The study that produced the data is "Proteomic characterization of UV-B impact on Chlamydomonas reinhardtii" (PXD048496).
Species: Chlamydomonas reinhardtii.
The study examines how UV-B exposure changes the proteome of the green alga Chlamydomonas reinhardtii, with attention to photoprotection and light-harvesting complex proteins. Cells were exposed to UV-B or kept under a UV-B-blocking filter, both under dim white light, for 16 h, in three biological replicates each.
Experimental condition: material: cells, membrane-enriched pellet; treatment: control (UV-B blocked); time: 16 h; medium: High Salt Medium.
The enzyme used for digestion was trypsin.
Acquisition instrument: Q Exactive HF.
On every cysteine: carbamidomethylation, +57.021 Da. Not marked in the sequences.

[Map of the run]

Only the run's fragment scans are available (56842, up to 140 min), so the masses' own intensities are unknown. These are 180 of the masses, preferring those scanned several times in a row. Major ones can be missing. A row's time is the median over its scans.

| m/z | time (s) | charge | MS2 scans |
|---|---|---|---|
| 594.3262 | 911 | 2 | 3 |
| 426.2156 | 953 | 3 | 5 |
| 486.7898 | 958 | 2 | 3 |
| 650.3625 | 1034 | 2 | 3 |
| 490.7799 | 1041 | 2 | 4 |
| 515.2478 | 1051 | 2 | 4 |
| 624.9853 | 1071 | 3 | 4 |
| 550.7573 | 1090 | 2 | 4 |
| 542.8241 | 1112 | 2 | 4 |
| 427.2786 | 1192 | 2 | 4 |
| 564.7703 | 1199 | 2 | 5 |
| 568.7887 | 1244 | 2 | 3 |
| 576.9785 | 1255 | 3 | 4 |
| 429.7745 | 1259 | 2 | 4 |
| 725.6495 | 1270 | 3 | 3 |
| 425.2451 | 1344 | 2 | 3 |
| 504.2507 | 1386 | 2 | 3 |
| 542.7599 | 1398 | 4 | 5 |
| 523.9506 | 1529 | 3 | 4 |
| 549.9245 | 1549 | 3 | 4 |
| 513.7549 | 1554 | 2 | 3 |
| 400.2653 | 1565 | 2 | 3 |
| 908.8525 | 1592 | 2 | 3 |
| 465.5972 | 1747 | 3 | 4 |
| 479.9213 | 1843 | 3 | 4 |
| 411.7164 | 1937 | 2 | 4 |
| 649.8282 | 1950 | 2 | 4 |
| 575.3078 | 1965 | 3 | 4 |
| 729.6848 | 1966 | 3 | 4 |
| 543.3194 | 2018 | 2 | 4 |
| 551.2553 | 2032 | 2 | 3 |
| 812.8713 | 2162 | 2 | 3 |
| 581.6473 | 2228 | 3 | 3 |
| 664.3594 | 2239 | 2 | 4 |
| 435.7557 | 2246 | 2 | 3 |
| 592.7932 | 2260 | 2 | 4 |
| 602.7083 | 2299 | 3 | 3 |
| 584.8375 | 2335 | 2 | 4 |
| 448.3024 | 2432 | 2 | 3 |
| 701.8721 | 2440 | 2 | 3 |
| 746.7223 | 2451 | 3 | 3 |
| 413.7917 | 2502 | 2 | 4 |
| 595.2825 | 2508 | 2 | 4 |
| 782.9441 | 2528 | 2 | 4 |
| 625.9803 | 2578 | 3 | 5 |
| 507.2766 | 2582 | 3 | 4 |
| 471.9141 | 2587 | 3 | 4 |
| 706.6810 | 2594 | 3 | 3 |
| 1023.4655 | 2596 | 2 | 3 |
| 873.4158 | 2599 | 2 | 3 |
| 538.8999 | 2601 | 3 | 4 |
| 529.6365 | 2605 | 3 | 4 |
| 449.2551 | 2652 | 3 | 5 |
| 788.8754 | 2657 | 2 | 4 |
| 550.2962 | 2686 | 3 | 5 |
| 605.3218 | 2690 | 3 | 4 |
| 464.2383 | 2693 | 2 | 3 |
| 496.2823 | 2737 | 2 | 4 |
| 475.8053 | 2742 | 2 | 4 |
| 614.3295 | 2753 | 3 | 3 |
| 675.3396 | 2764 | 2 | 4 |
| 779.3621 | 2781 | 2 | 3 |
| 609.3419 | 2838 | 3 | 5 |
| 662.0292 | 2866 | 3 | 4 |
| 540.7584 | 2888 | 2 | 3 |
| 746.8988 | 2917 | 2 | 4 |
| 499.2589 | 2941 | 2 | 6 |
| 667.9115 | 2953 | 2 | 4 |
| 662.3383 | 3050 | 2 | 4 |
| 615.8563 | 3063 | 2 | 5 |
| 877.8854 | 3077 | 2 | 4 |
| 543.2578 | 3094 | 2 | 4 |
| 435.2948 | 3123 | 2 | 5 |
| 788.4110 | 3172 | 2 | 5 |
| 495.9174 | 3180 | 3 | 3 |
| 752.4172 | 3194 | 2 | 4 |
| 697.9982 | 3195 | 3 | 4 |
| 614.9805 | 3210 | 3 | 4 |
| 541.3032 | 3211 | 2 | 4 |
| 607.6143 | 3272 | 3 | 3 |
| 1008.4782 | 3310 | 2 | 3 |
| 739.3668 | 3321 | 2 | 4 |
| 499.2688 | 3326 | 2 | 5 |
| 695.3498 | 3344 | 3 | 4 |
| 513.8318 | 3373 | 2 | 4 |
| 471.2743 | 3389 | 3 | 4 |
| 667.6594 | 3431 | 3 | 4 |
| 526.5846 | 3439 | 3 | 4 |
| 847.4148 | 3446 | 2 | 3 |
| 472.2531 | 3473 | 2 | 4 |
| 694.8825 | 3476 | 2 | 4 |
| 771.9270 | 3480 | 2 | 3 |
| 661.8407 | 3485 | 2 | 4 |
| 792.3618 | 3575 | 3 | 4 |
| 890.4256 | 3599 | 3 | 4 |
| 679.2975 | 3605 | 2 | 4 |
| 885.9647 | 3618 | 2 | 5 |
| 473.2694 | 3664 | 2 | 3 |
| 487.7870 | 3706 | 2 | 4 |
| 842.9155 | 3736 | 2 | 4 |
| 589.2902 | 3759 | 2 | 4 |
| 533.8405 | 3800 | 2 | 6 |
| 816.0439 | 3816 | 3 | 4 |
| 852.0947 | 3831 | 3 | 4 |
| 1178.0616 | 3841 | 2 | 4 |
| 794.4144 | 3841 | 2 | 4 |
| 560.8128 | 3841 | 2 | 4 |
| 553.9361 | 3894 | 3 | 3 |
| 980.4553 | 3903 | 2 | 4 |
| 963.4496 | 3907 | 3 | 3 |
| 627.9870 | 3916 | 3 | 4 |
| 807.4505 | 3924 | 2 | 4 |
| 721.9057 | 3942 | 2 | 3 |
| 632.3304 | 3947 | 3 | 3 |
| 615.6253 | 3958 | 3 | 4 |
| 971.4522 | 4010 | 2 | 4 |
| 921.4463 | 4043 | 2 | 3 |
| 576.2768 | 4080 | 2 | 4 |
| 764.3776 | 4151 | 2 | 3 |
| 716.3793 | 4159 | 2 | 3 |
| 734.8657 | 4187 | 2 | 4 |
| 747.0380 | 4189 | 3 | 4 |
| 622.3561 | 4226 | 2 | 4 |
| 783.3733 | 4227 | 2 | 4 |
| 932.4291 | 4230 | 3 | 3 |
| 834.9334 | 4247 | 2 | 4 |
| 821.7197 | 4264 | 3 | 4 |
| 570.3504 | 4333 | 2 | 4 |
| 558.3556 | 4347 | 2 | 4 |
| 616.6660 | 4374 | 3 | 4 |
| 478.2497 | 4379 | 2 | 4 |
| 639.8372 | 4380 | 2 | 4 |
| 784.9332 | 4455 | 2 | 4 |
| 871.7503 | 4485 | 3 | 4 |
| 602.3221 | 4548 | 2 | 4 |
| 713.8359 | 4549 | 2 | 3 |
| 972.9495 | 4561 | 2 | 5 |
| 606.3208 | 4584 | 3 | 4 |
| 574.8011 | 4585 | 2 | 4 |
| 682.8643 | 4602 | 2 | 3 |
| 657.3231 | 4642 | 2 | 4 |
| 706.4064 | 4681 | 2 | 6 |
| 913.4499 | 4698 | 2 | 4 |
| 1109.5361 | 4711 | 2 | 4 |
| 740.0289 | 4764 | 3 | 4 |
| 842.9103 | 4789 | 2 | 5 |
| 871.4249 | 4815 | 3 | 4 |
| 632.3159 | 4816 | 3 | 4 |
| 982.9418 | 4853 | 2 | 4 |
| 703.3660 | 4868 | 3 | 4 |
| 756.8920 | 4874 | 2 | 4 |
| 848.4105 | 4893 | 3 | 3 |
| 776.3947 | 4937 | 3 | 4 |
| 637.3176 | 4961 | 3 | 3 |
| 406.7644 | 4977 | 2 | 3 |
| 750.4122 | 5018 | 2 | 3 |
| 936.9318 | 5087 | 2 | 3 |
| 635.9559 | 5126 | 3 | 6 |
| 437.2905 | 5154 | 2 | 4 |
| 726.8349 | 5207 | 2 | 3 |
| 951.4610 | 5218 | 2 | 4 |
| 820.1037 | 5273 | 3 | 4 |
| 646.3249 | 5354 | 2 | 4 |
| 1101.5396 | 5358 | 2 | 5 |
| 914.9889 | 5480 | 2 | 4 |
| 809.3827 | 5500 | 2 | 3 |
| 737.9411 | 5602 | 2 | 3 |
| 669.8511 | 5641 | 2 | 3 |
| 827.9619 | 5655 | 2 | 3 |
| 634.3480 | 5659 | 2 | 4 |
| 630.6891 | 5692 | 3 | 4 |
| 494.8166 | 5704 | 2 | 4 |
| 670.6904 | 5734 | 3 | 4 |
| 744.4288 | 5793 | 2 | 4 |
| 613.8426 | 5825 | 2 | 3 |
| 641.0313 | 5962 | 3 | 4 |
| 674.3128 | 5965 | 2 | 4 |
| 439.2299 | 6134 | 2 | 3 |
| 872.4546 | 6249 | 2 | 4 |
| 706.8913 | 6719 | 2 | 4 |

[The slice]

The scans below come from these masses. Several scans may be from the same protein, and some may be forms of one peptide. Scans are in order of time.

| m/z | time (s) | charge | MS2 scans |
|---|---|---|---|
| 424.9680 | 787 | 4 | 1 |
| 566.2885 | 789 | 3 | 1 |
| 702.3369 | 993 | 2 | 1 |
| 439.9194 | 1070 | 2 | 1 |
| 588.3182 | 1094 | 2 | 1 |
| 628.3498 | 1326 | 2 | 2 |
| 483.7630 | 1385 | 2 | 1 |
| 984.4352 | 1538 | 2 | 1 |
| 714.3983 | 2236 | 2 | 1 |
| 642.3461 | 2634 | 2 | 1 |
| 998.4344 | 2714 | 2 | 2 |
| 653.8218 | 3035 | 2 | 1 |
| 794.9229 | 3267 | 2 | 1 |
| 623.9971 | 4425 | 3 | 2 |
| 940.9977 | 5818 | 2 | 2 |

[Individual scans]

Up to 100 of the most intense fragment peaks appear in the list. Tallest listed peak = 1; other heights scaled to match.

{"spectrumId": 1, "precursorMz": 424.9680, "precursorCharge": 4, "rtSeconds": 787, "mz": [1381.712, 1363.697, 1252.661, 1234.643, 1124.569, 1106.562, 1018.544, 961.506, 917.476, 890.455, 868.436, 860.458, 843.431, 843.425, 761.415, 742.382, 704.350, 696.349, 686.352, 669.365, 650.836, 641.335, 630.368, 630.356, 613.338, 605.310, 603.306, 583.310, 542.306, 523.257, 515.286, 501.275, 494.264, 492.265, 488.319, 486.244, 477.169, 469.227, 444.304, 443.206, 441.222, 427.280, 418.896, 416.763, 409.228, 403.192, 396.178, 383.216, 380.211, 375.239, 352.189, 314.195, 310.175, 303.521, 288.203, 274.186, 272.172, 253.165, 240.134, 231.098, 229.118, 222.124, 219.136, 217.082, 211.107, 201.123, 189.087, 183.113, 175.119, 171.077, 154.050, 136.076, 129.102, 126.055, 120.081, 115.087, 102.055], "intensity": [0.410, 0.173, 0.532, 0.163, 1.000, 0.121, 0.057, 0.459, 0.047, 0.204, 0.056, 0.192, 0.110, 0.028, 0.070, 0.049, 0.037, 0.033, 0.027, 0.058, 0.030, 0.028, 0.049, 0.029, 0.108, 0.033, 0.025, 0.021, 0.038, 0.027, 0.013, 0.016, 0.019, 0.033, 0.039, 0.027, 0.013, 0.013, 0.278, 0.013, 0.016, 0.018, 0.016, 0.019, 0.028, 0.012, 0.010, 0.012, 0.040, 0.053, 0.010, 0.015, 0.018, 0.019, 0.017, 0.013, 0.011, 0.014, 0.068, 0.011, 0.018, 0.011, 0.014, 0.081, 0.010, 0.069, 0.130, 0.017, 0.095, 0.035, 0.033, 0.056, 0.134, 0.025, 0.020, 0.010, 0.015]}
ID: SEVEKYTTEADLRR, 0.99
Labelled peaks: 102.055 (immonium E), 136.076 (immonium Y), 175.119 (y1), 189.087 (a2), 201.123 (internal EV-CO), 211.107 (internal EV-H2O), 217.082 (b2), 229.118 (internal EV), 231.098 (internal TE), 314.195 (y2-NH3), 380.211 (y6++), 427.280 (y3-NH3), 444.304 (y3), 494.264 (y12+++), 542.306 (y4-NH3), 613.338 (y5-NH3), 630.368 (y5), 742.382 (y6-NH3), 843.431 (y7-NH3), 860.458 (y7), 961.506 (y8), 1106.562 (y9-H2O), 1124.569 (y9), 1234.643 (y10-H2O), 1252.661 (y10), 1363.697 (y11-H2O), 1381.712 (y11)

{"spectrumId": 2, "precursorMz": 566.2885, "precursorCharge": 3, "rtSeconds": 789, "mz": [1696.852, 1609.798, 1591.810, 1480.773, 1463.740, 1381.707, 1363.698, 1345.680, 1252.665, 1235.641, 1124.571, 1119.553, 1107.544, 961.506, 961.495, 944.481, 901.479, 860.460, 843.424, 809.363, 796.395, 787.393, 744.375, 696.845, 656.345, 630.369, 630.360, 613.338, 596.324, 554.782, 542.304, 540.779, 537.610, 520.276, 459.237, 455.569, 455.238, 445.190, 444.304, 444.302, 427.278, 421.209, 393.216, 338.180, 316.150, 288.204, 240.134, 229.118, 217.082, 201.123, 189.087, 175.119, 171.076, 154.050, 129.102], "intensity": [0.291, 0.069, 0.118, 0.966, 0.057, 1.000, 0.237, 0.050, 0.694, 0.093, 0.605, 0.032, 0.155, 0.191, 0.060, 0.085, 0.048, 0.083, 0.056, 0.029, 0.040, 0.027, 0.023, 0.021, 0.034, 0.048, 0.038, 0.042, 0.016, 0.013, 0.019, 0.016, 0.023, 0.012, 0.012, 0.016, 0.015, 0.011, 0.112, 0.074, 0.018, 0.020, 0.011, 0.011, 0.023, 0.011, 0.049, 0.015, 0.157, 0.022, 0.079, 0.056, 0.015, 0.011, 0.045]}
Same neutral mass as scan 1, at another charge and at about the same time. Shared peaks include that scan's y1, y3, y5, y7, y8, y9, y10 and y11.
ID: SEVEKYTTEADLRR, 0.99
Labelled peaks: 175.119 (y1), 189.087 (a2), 201.123 (internal EV-CO), 217.082 (b2), 229.118 (internal EV), 316.150 (b3), 393.216 (internal KYT), 421.209 (internal EKY), 427.278 (y3-NH3), 444.304 (y3), 445.190 (b4), 520.276 (internal VEKY), 542.304 (y4-NH3), 613.338 (y5-NH3), 630.369 (y5), 843.424 (y7-NH3), 860.460 (y7), 944.481 (y8-NH3), 961.506 (y8), 1107.544 (y9-NH3), 1124.571 (y9), 1235.641 (y10-NH3), 1252.665 (y10), 1363.698 (y11-H2O), 1381.707 (y11), 1463.740 (y12-NH3), 1480.773 (y12), 1591.810 (y13-H2O), 1696.852 (precursor)

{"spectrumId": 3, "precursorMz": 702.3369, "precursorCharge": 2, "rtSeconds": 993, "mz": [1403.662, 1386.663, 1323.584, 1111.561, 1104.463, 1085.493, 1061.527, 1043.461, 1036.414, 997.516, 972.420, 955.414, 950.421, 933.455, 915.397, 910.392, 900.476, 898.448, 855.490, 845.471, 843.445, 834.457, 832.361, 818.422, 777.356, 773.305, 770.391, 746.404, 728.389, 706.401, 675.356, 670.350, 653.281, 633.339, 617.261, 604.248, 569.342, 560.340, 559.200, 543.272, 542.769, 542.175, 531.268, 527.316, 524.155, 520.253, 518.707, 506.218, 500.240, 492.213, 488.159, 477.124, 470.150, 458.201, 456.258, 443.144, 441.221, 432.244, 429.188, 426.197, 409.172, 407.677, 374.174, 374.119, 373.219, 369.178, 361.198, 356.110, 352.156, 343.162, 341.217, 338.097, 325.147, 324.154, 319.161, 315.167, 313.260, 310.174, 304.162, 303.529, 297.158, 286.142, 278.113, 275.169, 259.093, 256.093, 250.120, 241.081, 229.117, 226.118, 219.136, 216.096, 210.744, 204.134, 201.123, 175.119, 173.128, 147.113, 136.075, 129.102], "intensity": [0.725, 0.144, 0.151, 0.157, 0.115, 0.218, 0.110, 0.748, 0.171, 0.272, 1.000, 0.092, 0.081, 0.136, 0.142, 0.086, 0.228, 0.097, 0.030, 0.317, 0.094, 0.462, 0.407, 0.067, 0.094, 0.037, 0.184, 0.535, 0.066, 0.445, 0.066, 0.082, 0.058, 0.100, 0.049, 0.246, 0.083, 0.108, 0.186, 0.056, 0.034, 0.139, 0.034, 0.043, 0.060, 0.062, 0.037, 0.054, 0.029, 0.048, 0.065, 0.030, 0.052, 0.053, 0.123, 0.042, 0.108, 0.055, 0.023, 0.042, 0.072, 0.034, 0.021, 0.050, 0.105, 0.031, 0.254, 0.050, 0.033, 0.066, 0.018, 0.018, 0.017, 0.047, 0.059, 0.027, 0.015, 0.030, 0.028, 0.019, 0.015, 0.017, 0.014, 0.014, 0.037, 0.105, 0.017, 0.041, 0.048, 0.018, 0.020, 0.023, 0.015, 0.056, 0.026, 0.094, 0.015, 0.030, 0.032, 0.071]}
ID: [Formyl]-TVNYQHIM[Oxidation]PTR, 0.35
Labelled peaks: 136.075 (immonium Y), 175.119 (y1), 201.123 (a2), 229.117 (b2), 315.167 (a3), 325.147 (b3-H2O), 343.162 (b3), 373.219 (y3), 441.221 (y7-NH3++), 456.258 (y4-CH4SO), 506.218 (b4), 520.253 (y4), 531.268 (y8++), 569.342 (y5-CH4SO), 617.261 (b5-NH3), 633.339 (y5), 706.401 (y6-CH4SO), 770.391 (y6), 834.457 (y7-CH4SO), 898.448 (y7), 997.516 (y8-CH4SO), 1061.527 (y8), 1111.561 (y9-CH4SO), 1403.662 (precursor)

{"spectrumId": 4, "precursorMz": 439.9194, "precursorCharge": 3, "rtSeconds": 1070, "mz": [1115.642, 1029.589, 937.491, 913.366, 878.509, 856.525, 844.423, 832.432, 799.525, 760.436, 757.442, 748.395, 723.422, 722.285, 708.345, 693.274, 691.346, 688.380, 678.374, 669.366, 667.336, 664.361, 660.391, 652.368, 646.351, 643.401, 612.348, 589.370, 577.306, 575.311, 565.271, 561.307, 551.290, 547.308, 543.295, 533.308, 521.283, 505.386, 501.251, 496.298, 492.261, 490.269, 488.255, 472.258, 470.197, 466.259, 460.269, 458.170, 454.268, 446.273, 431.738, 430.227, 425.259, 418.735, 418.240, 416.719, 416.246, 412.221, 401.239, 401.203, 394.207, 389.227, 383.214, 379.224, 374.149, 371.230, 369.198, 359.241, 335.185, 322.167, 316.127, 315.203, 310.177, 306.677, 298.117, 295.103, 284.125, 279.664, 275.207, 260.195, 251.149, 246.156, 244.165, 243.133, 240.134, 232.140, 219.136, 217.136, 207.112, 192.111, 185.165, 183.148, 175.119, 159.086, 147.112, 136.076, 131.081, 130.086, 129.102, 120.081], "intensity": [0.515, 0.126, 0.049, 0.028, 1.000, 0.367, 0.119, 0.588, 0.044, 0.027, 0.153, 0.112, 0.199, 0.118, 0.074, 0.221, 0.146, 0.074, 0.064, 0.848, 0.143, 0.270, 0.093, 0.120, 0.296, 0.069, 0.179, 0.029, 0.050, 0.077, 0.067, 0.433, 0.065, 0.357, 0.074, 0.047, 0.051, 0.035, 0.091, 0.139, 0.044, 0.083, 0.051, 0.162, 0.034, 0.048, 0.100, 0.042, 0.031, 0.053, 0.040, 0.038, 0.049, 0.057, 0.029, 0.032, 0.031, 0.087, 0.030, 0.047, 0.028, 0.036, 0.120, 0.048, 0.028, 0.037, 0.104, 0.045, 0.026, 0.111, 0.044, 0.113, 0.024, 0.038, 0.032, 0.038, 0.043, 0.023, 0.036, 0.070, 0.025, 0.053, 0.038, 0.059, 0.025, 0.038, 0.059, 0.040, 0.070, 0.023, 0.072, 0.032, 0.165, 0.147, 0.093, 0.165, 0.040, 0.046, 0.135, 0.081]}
ID: KLM[Oxidation]TAPLSAELK, 0.99
Labelled peaks: 129.102 (y1-H2O), 130.086 (y1-NH3), 147.112 (y1), 260.195 (y2), 371.230 (y3-H2O), 379.224 (y7++), 389.227 (b3), 460.269 (y4), 472.258 (b4-H2O), 490.269 (b4), 533.308 (a5), 543.295 (b5-H2O), 547.308 (y5), 561.307 (b5), 660.391 (y6), 757.442 (y7)

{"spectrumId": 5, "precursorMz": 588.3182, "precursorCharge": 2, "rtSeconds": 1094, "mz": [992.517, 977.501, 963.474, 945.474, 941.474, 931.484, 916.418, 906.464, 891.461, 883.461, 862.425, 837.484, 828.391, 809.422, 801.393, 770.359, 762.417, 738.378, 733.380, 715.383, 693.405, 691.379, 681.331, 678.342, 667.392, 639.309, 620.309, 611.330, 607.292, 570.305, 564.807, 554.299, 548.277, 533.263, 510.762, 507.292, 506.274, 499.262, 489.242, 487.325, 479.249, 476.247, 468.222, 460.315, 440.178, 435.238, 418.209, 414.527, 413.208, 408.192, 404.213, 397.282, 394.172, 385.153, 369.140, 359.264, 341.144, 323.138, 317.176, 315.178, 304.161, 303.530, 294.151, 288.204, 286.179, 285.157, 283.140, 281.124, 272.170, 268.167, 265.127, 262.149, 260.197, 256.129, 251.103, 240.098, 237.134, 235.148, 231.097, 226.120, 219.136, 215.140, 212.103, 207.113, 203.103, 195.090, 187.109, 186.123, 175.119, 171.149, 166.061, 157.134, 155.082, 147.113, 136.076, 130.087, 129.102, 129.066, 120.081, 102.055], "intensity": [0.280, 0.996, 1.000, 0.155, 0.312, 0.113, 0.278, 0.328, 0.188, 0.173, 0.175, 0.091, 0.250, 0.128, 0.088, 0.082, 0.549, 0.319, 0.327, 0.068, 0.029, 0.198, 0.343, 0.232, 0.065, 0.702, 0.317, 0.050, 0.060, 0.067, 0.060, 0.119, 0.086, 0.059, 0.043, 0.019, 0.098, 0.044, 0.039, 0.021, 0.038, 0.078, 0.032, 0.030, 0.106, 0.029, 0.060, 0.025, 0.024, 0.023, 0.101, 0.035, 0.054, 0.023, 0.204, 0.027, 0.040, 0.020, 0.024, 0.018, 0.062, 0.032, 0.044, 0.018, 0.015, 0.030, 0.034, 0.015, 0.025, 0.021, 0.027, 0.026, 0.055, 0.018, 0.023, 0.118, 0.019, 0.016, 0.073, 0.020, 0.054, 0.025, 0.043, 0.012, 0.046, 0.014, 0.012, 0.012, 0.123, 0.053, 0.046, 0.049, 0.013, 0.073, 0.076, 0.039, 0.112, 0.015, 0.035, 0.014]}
ID: LVTELSEAASR, 0.99
Labelled peaks: 102.055 (immonium E), 175.119 (y1), 262.149 (y2), 315.178 (y3-H2O), 533.263 (y5), 620.309 (y6), 715.383 (y7-H2O), 733.380 (y7), 862.425 (y8), 945.474 (y9-H2O), 963.474 (y9)

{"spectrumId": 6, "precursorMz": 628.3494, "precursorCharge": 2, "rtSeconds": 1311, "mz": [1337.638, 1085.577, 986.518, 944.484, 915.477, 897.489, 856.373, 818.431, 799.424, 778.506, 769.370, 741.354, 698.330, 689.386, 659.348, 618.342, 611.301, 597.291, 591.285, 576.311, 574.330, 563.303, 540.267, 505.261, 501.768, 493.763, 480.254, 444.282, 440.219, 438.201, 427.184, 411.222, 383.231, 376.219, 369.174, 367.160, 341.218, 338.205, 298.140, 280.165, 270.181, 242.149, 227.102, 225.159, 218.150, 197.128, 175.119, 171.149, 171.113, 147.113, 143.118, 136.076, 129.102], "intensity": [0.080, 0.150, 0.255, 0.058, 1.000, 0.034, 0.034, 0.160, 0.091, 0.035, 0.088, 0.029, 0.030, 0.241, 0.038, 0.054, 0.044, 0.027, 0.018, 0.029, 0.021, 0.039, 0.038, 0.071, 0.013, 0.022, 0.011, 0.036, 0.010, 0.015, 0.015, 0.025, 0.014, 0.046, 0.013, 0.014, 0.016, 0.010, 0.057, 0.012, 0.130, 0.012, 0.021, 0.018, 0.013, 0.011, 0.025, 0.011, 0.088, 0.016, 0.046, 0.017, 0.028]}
ID: AVVAPEAIESAAK, 0.99
Labelled peaks: 129.102 (y1-H2O), 143.118 (a2), 147.113 (y1), 171.113 (b2), 218.150 (y2), 227.102 (internal PE), 270.181 (b3), 298.140 (internal APE), 341.218 (b4), 369.174 (internal APEA), 376.219 (y4), 411.222 (internal PEAI), 493.763 (y10++), 505.261 (y5), 540.267 (internal PEAIE), 618.342 (y6), 689.386 (y7), 818.431 (y8), 915.477 (y9), 986.518 (y10), 1085.577 (y11)

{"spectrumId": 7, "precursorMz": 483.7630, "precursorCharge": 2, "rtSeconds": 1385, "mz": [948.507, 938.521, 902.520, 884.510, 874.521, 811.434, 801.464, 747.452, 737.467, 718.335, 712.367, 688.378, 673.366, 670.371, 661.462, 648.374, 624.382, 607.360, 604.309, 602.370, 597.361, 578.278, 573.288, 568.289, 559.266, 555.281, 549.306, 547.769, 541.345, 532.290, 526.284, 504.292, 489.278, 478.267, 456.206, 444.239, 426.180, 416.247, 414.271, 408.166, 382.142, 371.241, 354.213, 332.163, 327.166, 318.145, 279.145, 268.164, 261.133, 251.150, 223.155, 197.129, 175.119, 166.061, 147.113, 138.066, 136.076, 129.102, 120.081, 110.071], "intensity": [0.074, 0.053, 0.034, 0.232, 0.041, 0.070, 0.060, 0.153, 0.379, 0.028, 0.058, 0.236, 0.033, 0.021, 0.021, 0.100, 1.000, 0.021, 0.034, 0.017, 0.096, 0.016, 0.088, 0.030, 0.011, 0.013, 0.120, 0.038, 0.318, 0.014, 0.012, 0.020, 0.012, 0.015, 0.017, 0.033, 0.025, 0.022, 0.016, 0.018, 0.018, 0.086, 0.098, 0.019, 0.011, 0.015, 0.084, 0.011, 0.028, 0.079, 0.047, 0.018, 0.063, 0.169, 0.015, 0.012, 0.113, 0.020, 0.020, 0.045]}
ID: [Formyl]-HIM[Oxidation]GLPVR, 0.90
Labelled peaks: 110.071 (immonium H), 138.066 (a1), 166.061 (b1), 175.119 (y1), 251.150 (a2), 261.133 (b2-H2O), 268.164 (internal GLP), 279.145 (b2), 318.145 (internal IM[Oxidation]G), 354.213 (y3-NH3), 371.241 (y3), 408.166 (b3-H2O), 426.180 (b3), 532.290 (b5-CH4SO), 541.345 (y5), 578.278 (b5-H2O), 624.382 (y6-CH4SO), 688.378 (y6), 737.467 (y7-CH4SO), 801.464 (y7)

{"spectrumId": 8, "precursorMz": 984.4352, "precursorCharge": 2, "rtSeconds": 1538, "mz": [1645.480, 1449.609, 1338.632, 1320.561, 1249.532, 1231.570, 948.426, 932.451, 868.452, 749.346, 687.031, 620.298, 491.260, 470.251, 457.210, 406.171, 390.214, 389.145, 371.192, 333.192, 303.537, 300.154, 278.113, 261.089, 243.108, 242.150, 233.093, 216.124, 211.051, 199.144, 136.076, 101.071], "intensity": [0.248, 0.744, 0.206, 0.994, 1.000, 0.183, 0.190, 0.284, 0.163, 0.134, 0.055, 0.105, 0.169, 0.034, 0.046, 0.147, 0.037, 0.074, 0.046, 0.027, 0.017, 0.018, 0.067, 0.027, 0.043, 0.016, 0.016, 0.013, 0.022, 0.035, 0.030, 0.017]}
ID: YNQLEAGEDAQEETGWK, 0.99
Labelled peaks: 101.071 (immonium Q), 136.076 (immonium Y), 242.150 (internal QL), 243.108 (internal NQ), 261.089 (b2-NH3), 278.113 (b2), 333.192 (y2), 371.192 (internal QLE), 389.145 (b3-NH3), 390.214 (y3), 406.171 (b3), 491.260 (y4), 620.298 (y5), 749.346 (y6), 1249.532 (y11), 1320.561 (y12), 1449.609 (y13)

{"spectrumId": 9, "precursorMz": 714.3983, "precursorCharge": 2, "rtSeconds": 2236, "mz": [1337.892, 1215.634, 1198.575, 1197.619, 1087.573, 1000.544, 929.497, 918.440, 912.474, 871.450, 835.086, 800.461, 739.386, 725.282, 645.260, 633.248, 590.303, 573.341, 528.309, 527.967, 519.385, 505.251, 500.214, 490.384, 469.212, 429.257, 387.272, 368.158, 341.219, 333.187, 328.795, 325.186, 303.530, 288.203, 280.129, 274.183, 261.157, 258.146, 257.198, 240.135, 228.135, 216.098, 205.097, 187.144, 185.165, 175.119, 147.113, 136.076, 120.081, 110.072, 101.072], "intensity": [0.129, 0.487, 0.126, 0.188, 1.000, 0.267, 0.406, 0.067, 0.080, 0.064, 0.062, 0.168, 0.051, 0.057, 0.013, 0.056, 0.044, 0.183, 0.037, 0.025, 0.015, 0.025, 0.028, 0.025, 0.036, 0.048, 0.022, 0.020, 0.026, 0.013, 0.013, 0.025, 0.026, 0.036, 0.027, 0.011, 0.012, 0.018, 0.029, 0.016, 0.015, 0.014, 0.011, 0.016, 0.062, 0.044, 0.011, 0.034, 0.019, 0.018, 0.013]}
ID: IVQSAENLGEVLR, 0.99
Labelled peaks: 101.072 (immonium Q), 175.119 (y1), 185.165 (a2), 216.098 (internal QS), 228.135 (internal VQ), 288.203 (y2), 341.219 (b3), 387.272 (y3), 573.341 (y5), 800.461 (y7), 912.474 (b9), 929.497 (y8), 1000.544 (y9), 1087.573 (y10), 1197.619 (y11-H2O), 1215.634 (y11)

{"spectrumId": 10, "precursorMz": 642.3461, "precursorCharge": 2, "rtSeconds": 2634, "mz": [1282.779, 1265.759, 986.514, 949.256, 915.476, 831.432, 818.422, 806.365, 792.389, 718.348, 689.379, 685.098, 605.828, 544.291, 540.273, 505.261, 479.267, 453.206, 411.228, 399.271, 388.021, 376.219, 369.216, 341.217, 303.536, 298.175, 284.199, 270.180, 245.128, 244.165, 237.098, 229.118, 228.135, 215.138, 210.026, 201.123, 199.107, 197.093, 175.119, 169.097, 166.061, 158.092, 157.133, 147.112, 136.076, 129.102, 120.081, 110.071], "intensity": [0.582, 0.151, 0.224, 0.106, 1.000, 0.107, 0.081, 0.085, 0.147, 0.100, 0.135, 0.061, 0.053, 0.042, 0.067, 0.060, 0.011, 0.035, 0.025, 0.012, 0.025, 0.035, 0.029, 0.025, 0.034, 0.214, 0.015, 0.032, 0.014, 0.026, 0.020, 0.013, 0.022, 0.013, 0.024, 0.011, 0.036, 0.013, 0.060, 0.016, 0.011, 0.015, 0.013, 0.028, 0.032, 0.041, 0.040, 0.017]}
Compared with scan 6, this peptide measures about 27.99 Da heavier. The peaks in common include scan 6's y1, y4, y5, y7, y8, y9 and y10. Moved by the same mass: scan 6's b2 to 199.107, b3 to 298.175, b4 to 369.216.
ID: [Formyl]-AVVAPEAIESAAK, 0.85
Labelled peaks: 129.102 (y1-H2O), 147.112 (y1), 169.097 (internal AP), 199.107 (b2), 201.123 (y2-NH3), 270.180 (a3), 298.175 (b3), 341.217 (a4), 369.216 (b4), 376.219 (y4), 505.261 (y5), 689.379 (y7), 818.422 (y8), 915.476 (y9), 986.514 (y10)

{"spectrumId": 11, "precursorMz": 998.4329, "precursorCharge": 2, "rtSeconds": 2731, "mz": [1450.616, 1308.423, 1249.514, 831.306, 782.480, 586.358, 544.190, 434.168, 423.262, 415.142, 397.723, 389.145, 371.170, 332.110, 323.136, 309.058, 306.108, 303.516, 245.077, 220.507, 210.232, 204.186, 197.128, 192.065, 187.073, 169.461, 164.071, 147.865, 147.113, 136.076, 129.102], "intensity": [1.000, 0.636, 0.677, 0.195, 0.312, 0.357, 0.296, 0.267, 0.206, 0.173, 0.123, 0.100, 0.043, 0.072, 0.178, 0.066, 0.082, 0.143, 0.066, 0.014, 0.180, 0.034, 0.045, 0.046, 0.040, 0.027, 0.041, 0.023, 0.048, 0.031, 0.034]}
ID: [Formyl]-YNQLEAGEDAQEETGWK, 0.35
Labelled peaks: 129.102 (y1-H2O), 136.076 (immonium Y), 147.113 (y1), 164.071 (a1), 192.065 (b1), 306.108 (b2), 434.168 (b3)

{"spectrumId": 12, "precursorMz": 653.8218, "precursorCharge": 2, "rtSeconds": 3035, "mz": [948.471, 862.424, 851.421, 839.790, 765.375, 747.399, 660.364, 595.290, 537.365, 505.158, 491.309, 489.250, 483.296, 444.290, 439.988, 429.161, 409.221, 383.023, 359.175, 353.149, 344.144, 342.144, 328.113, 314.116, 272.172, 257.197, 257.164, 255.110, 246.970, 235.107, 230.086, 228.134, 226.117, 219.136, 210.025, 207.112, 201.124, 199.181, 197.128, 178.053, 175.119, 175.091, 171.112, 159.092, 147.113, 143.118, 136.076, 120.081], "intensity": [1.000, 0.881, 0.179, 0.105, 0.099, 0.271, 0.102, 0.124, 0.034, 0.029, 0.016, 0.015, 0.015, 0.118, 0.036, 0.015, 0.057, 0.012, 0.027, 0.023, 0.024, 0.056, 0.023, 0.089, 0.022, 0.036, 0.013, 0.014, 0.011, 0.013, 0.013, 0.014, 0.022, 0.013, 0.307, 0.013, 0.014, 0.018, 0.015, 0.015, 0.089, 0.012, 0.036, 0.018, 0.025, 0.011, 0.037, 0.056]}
ID: NPFPFGQCLAR, 0.85
Labelled peaks: 120.081 (immonium F), 175.119 (y1), 342.144 (b3-NH3), 359.175 (b3), 489.250 (internal PFPF), 851.421 (y7), 948.471 (y8)

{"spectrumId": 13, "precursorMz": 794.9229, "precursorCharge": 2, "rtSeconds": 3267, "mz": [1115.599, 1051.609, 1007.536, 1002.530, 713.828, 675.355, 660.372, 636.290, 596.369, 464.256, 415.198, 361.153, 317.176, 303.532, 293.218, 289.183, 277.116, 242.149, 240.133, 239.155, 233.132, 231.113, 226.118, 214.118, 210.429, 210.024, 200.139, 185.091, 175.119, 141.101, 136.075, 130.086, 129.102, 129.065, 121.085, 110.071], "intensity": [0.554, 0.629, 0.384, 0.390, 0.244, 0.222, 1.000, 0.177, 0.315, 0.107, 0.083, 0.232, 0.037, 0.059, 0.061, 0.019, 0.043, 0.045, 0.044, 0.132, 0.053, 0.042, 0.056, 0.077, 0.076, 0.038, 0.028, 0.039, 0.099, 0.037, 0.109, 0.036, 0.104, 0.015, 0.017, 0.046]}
ID: VNM[Oxidation]ILDNLPVAM[Oxidation]VK, 0.90
Labelled peaks: 129.102 (y1-H2O), 130.086 (y1-NH3), 214.118 (b2), 361.153 (b3), 415.198 (internal PVAM[Oxidation]), 464.256 (y4), 660.372 (y6), 1002.530 (y9), 1051.609 (y10-CH4SO), 1115.599 (y10)

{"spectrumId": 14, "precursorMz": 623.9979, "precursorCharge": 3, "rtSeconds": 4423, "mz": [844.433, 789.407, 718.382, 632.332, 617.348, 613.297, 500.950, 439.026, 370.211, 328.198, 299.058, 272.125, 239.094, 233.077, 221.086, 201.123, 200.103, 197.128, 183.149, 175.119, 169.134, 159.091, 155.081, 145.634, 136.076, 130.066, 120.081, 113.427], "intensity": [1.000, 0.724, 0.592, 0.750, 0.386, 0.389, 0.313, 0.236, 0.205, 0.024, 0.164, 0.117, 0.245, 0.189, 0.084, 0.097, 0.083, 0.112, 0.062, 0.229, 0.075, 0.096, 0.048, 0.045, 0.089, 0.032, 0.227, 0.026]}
ID: GAAEAAAAVAGAVAATTAGAAAR, 0.90
Labelled peaks: 175.119 (y1), 200.103 (b3), 272.125 (internal AAE), 613.297 (b8), 617.348 (y7), 718.382 (y8), 789.407 (y9)

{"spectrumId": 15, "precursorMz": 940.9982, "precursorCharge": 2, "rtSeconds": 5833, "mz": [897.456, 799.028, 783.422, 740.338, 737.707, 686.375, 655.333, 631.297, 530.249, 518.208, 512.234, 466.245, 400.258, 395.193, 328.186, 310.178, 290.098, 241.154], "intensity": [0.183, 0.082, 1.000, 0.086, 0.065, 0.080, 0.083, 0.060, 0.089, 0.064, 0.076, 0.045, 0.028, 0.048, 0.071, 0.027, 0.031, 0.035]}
ID: [Formyl]-VLSSDIDLLNPPAELEK, 0.40
Labelled peaks: 241.154 (b2), 290.098 (internal SSD), 310.178 (b3-H2O), 328.186 (b3), 395.193 (internal PPAE), 512.234 (b5-H2O), 530.249 (b5), 686.375 (y6), 740.338 (b7-H2O), 783.422 (y7), 897.456 (y8)

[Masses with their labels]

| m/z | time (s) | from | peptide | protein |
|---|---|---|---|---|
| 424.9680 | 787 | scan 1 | SEVEKYTTEADLRR | Uncharacterized protein (A8JDP6) |
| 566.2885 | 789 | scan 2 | SEVEKYTTEADLRR | Uncharacterized protein (A8JDP6) |
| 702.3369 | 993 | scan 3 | [Formyl]-TVNYQHIM[Oxidation]PTR (only a guess) | 60S ribosomal protein L27 (A8IQC1), if the peptide is right |
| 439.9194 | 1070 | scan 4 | KLM[Oxidation]TAPLSAELK | Uncharacterized protein (A8HMG7) |
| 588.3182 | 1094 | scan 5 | LVTELSEAASR | NUA/TPR/MLP1-2-like domain-containing protein (A0A2K3D847) |
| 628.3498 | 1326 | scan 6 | AVVAPEAIESAAK | 60S ribosomal protein L27 (A8IQC1) |
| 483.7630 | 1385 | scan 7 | [Formyl]-HIM[Oxidation]GLPVR | Uncharacterized protein (A8JDP6) |
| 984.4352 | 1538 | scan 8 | YNQLEAGEDAQEETGWK | Transmembrane 9 superfamily member (A8IIL1) |
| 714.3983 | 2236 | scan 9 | IVQSAENLGEVLR | Transmembrane 9 superfamily member (A8IIL1) |
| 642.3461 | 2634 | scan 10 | [Formyl]-AVVAPEAIESAAK | 60S ribosomal protein L27 (A8IQC1) |
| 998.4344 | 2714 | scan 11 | [Formyl]-YNQLEAGEDAQEETGWK (only a guess) | Transmembrane 9 superfamily member (A8IIL1), if the peptide is right |
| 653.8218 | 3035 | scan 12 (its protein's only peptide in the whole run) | NPFPFGQCLAR | Pherophorin domain-containing protein (A0A2K3DYD2) (rests on one peptide) |
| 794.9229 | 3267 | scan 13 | VNM[Oxidation]ILDNLPVAM[Oxidation]VK | Transmembrane 9 superfamily member (A8IIL1) |
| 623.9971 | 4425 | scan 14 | GAAEAAAAVAGAVAATTAGAAAR | NUA/TPR/MLP1-2-like domain-containing protein (A0A2K3D847) |
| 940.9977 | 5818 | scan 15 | [Formyl]-VLSSDIDLLNPPAELEK (only a guess) | RPS27, if the peptide is right |

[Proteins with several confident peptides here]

- Scans 1, 2 and 7: 2 peptides of Uncharacterized protein (CHLRE_12g493950v5, A8JDP6). These scans cover residues 98-111 and 131-138 of its 164 residues.
- Scans 5 and 14: 2 peptides of NUA/TPR/MLP1-2-like domain-containing protein (CHLRE_11g468356v5, A0A2K3D847). These scans cover residues 652-662 and 1781-1803 of its 2705 residues.
- Scans 8, 9 and 13: 3 peptides of Transmembrane 9 superfamily member (CHLRE_10g439850v5, A8IIL1). These scans cover residues 66-78, 124-137 and 309-325 of its 639 residues. Scan 11 may belong here too.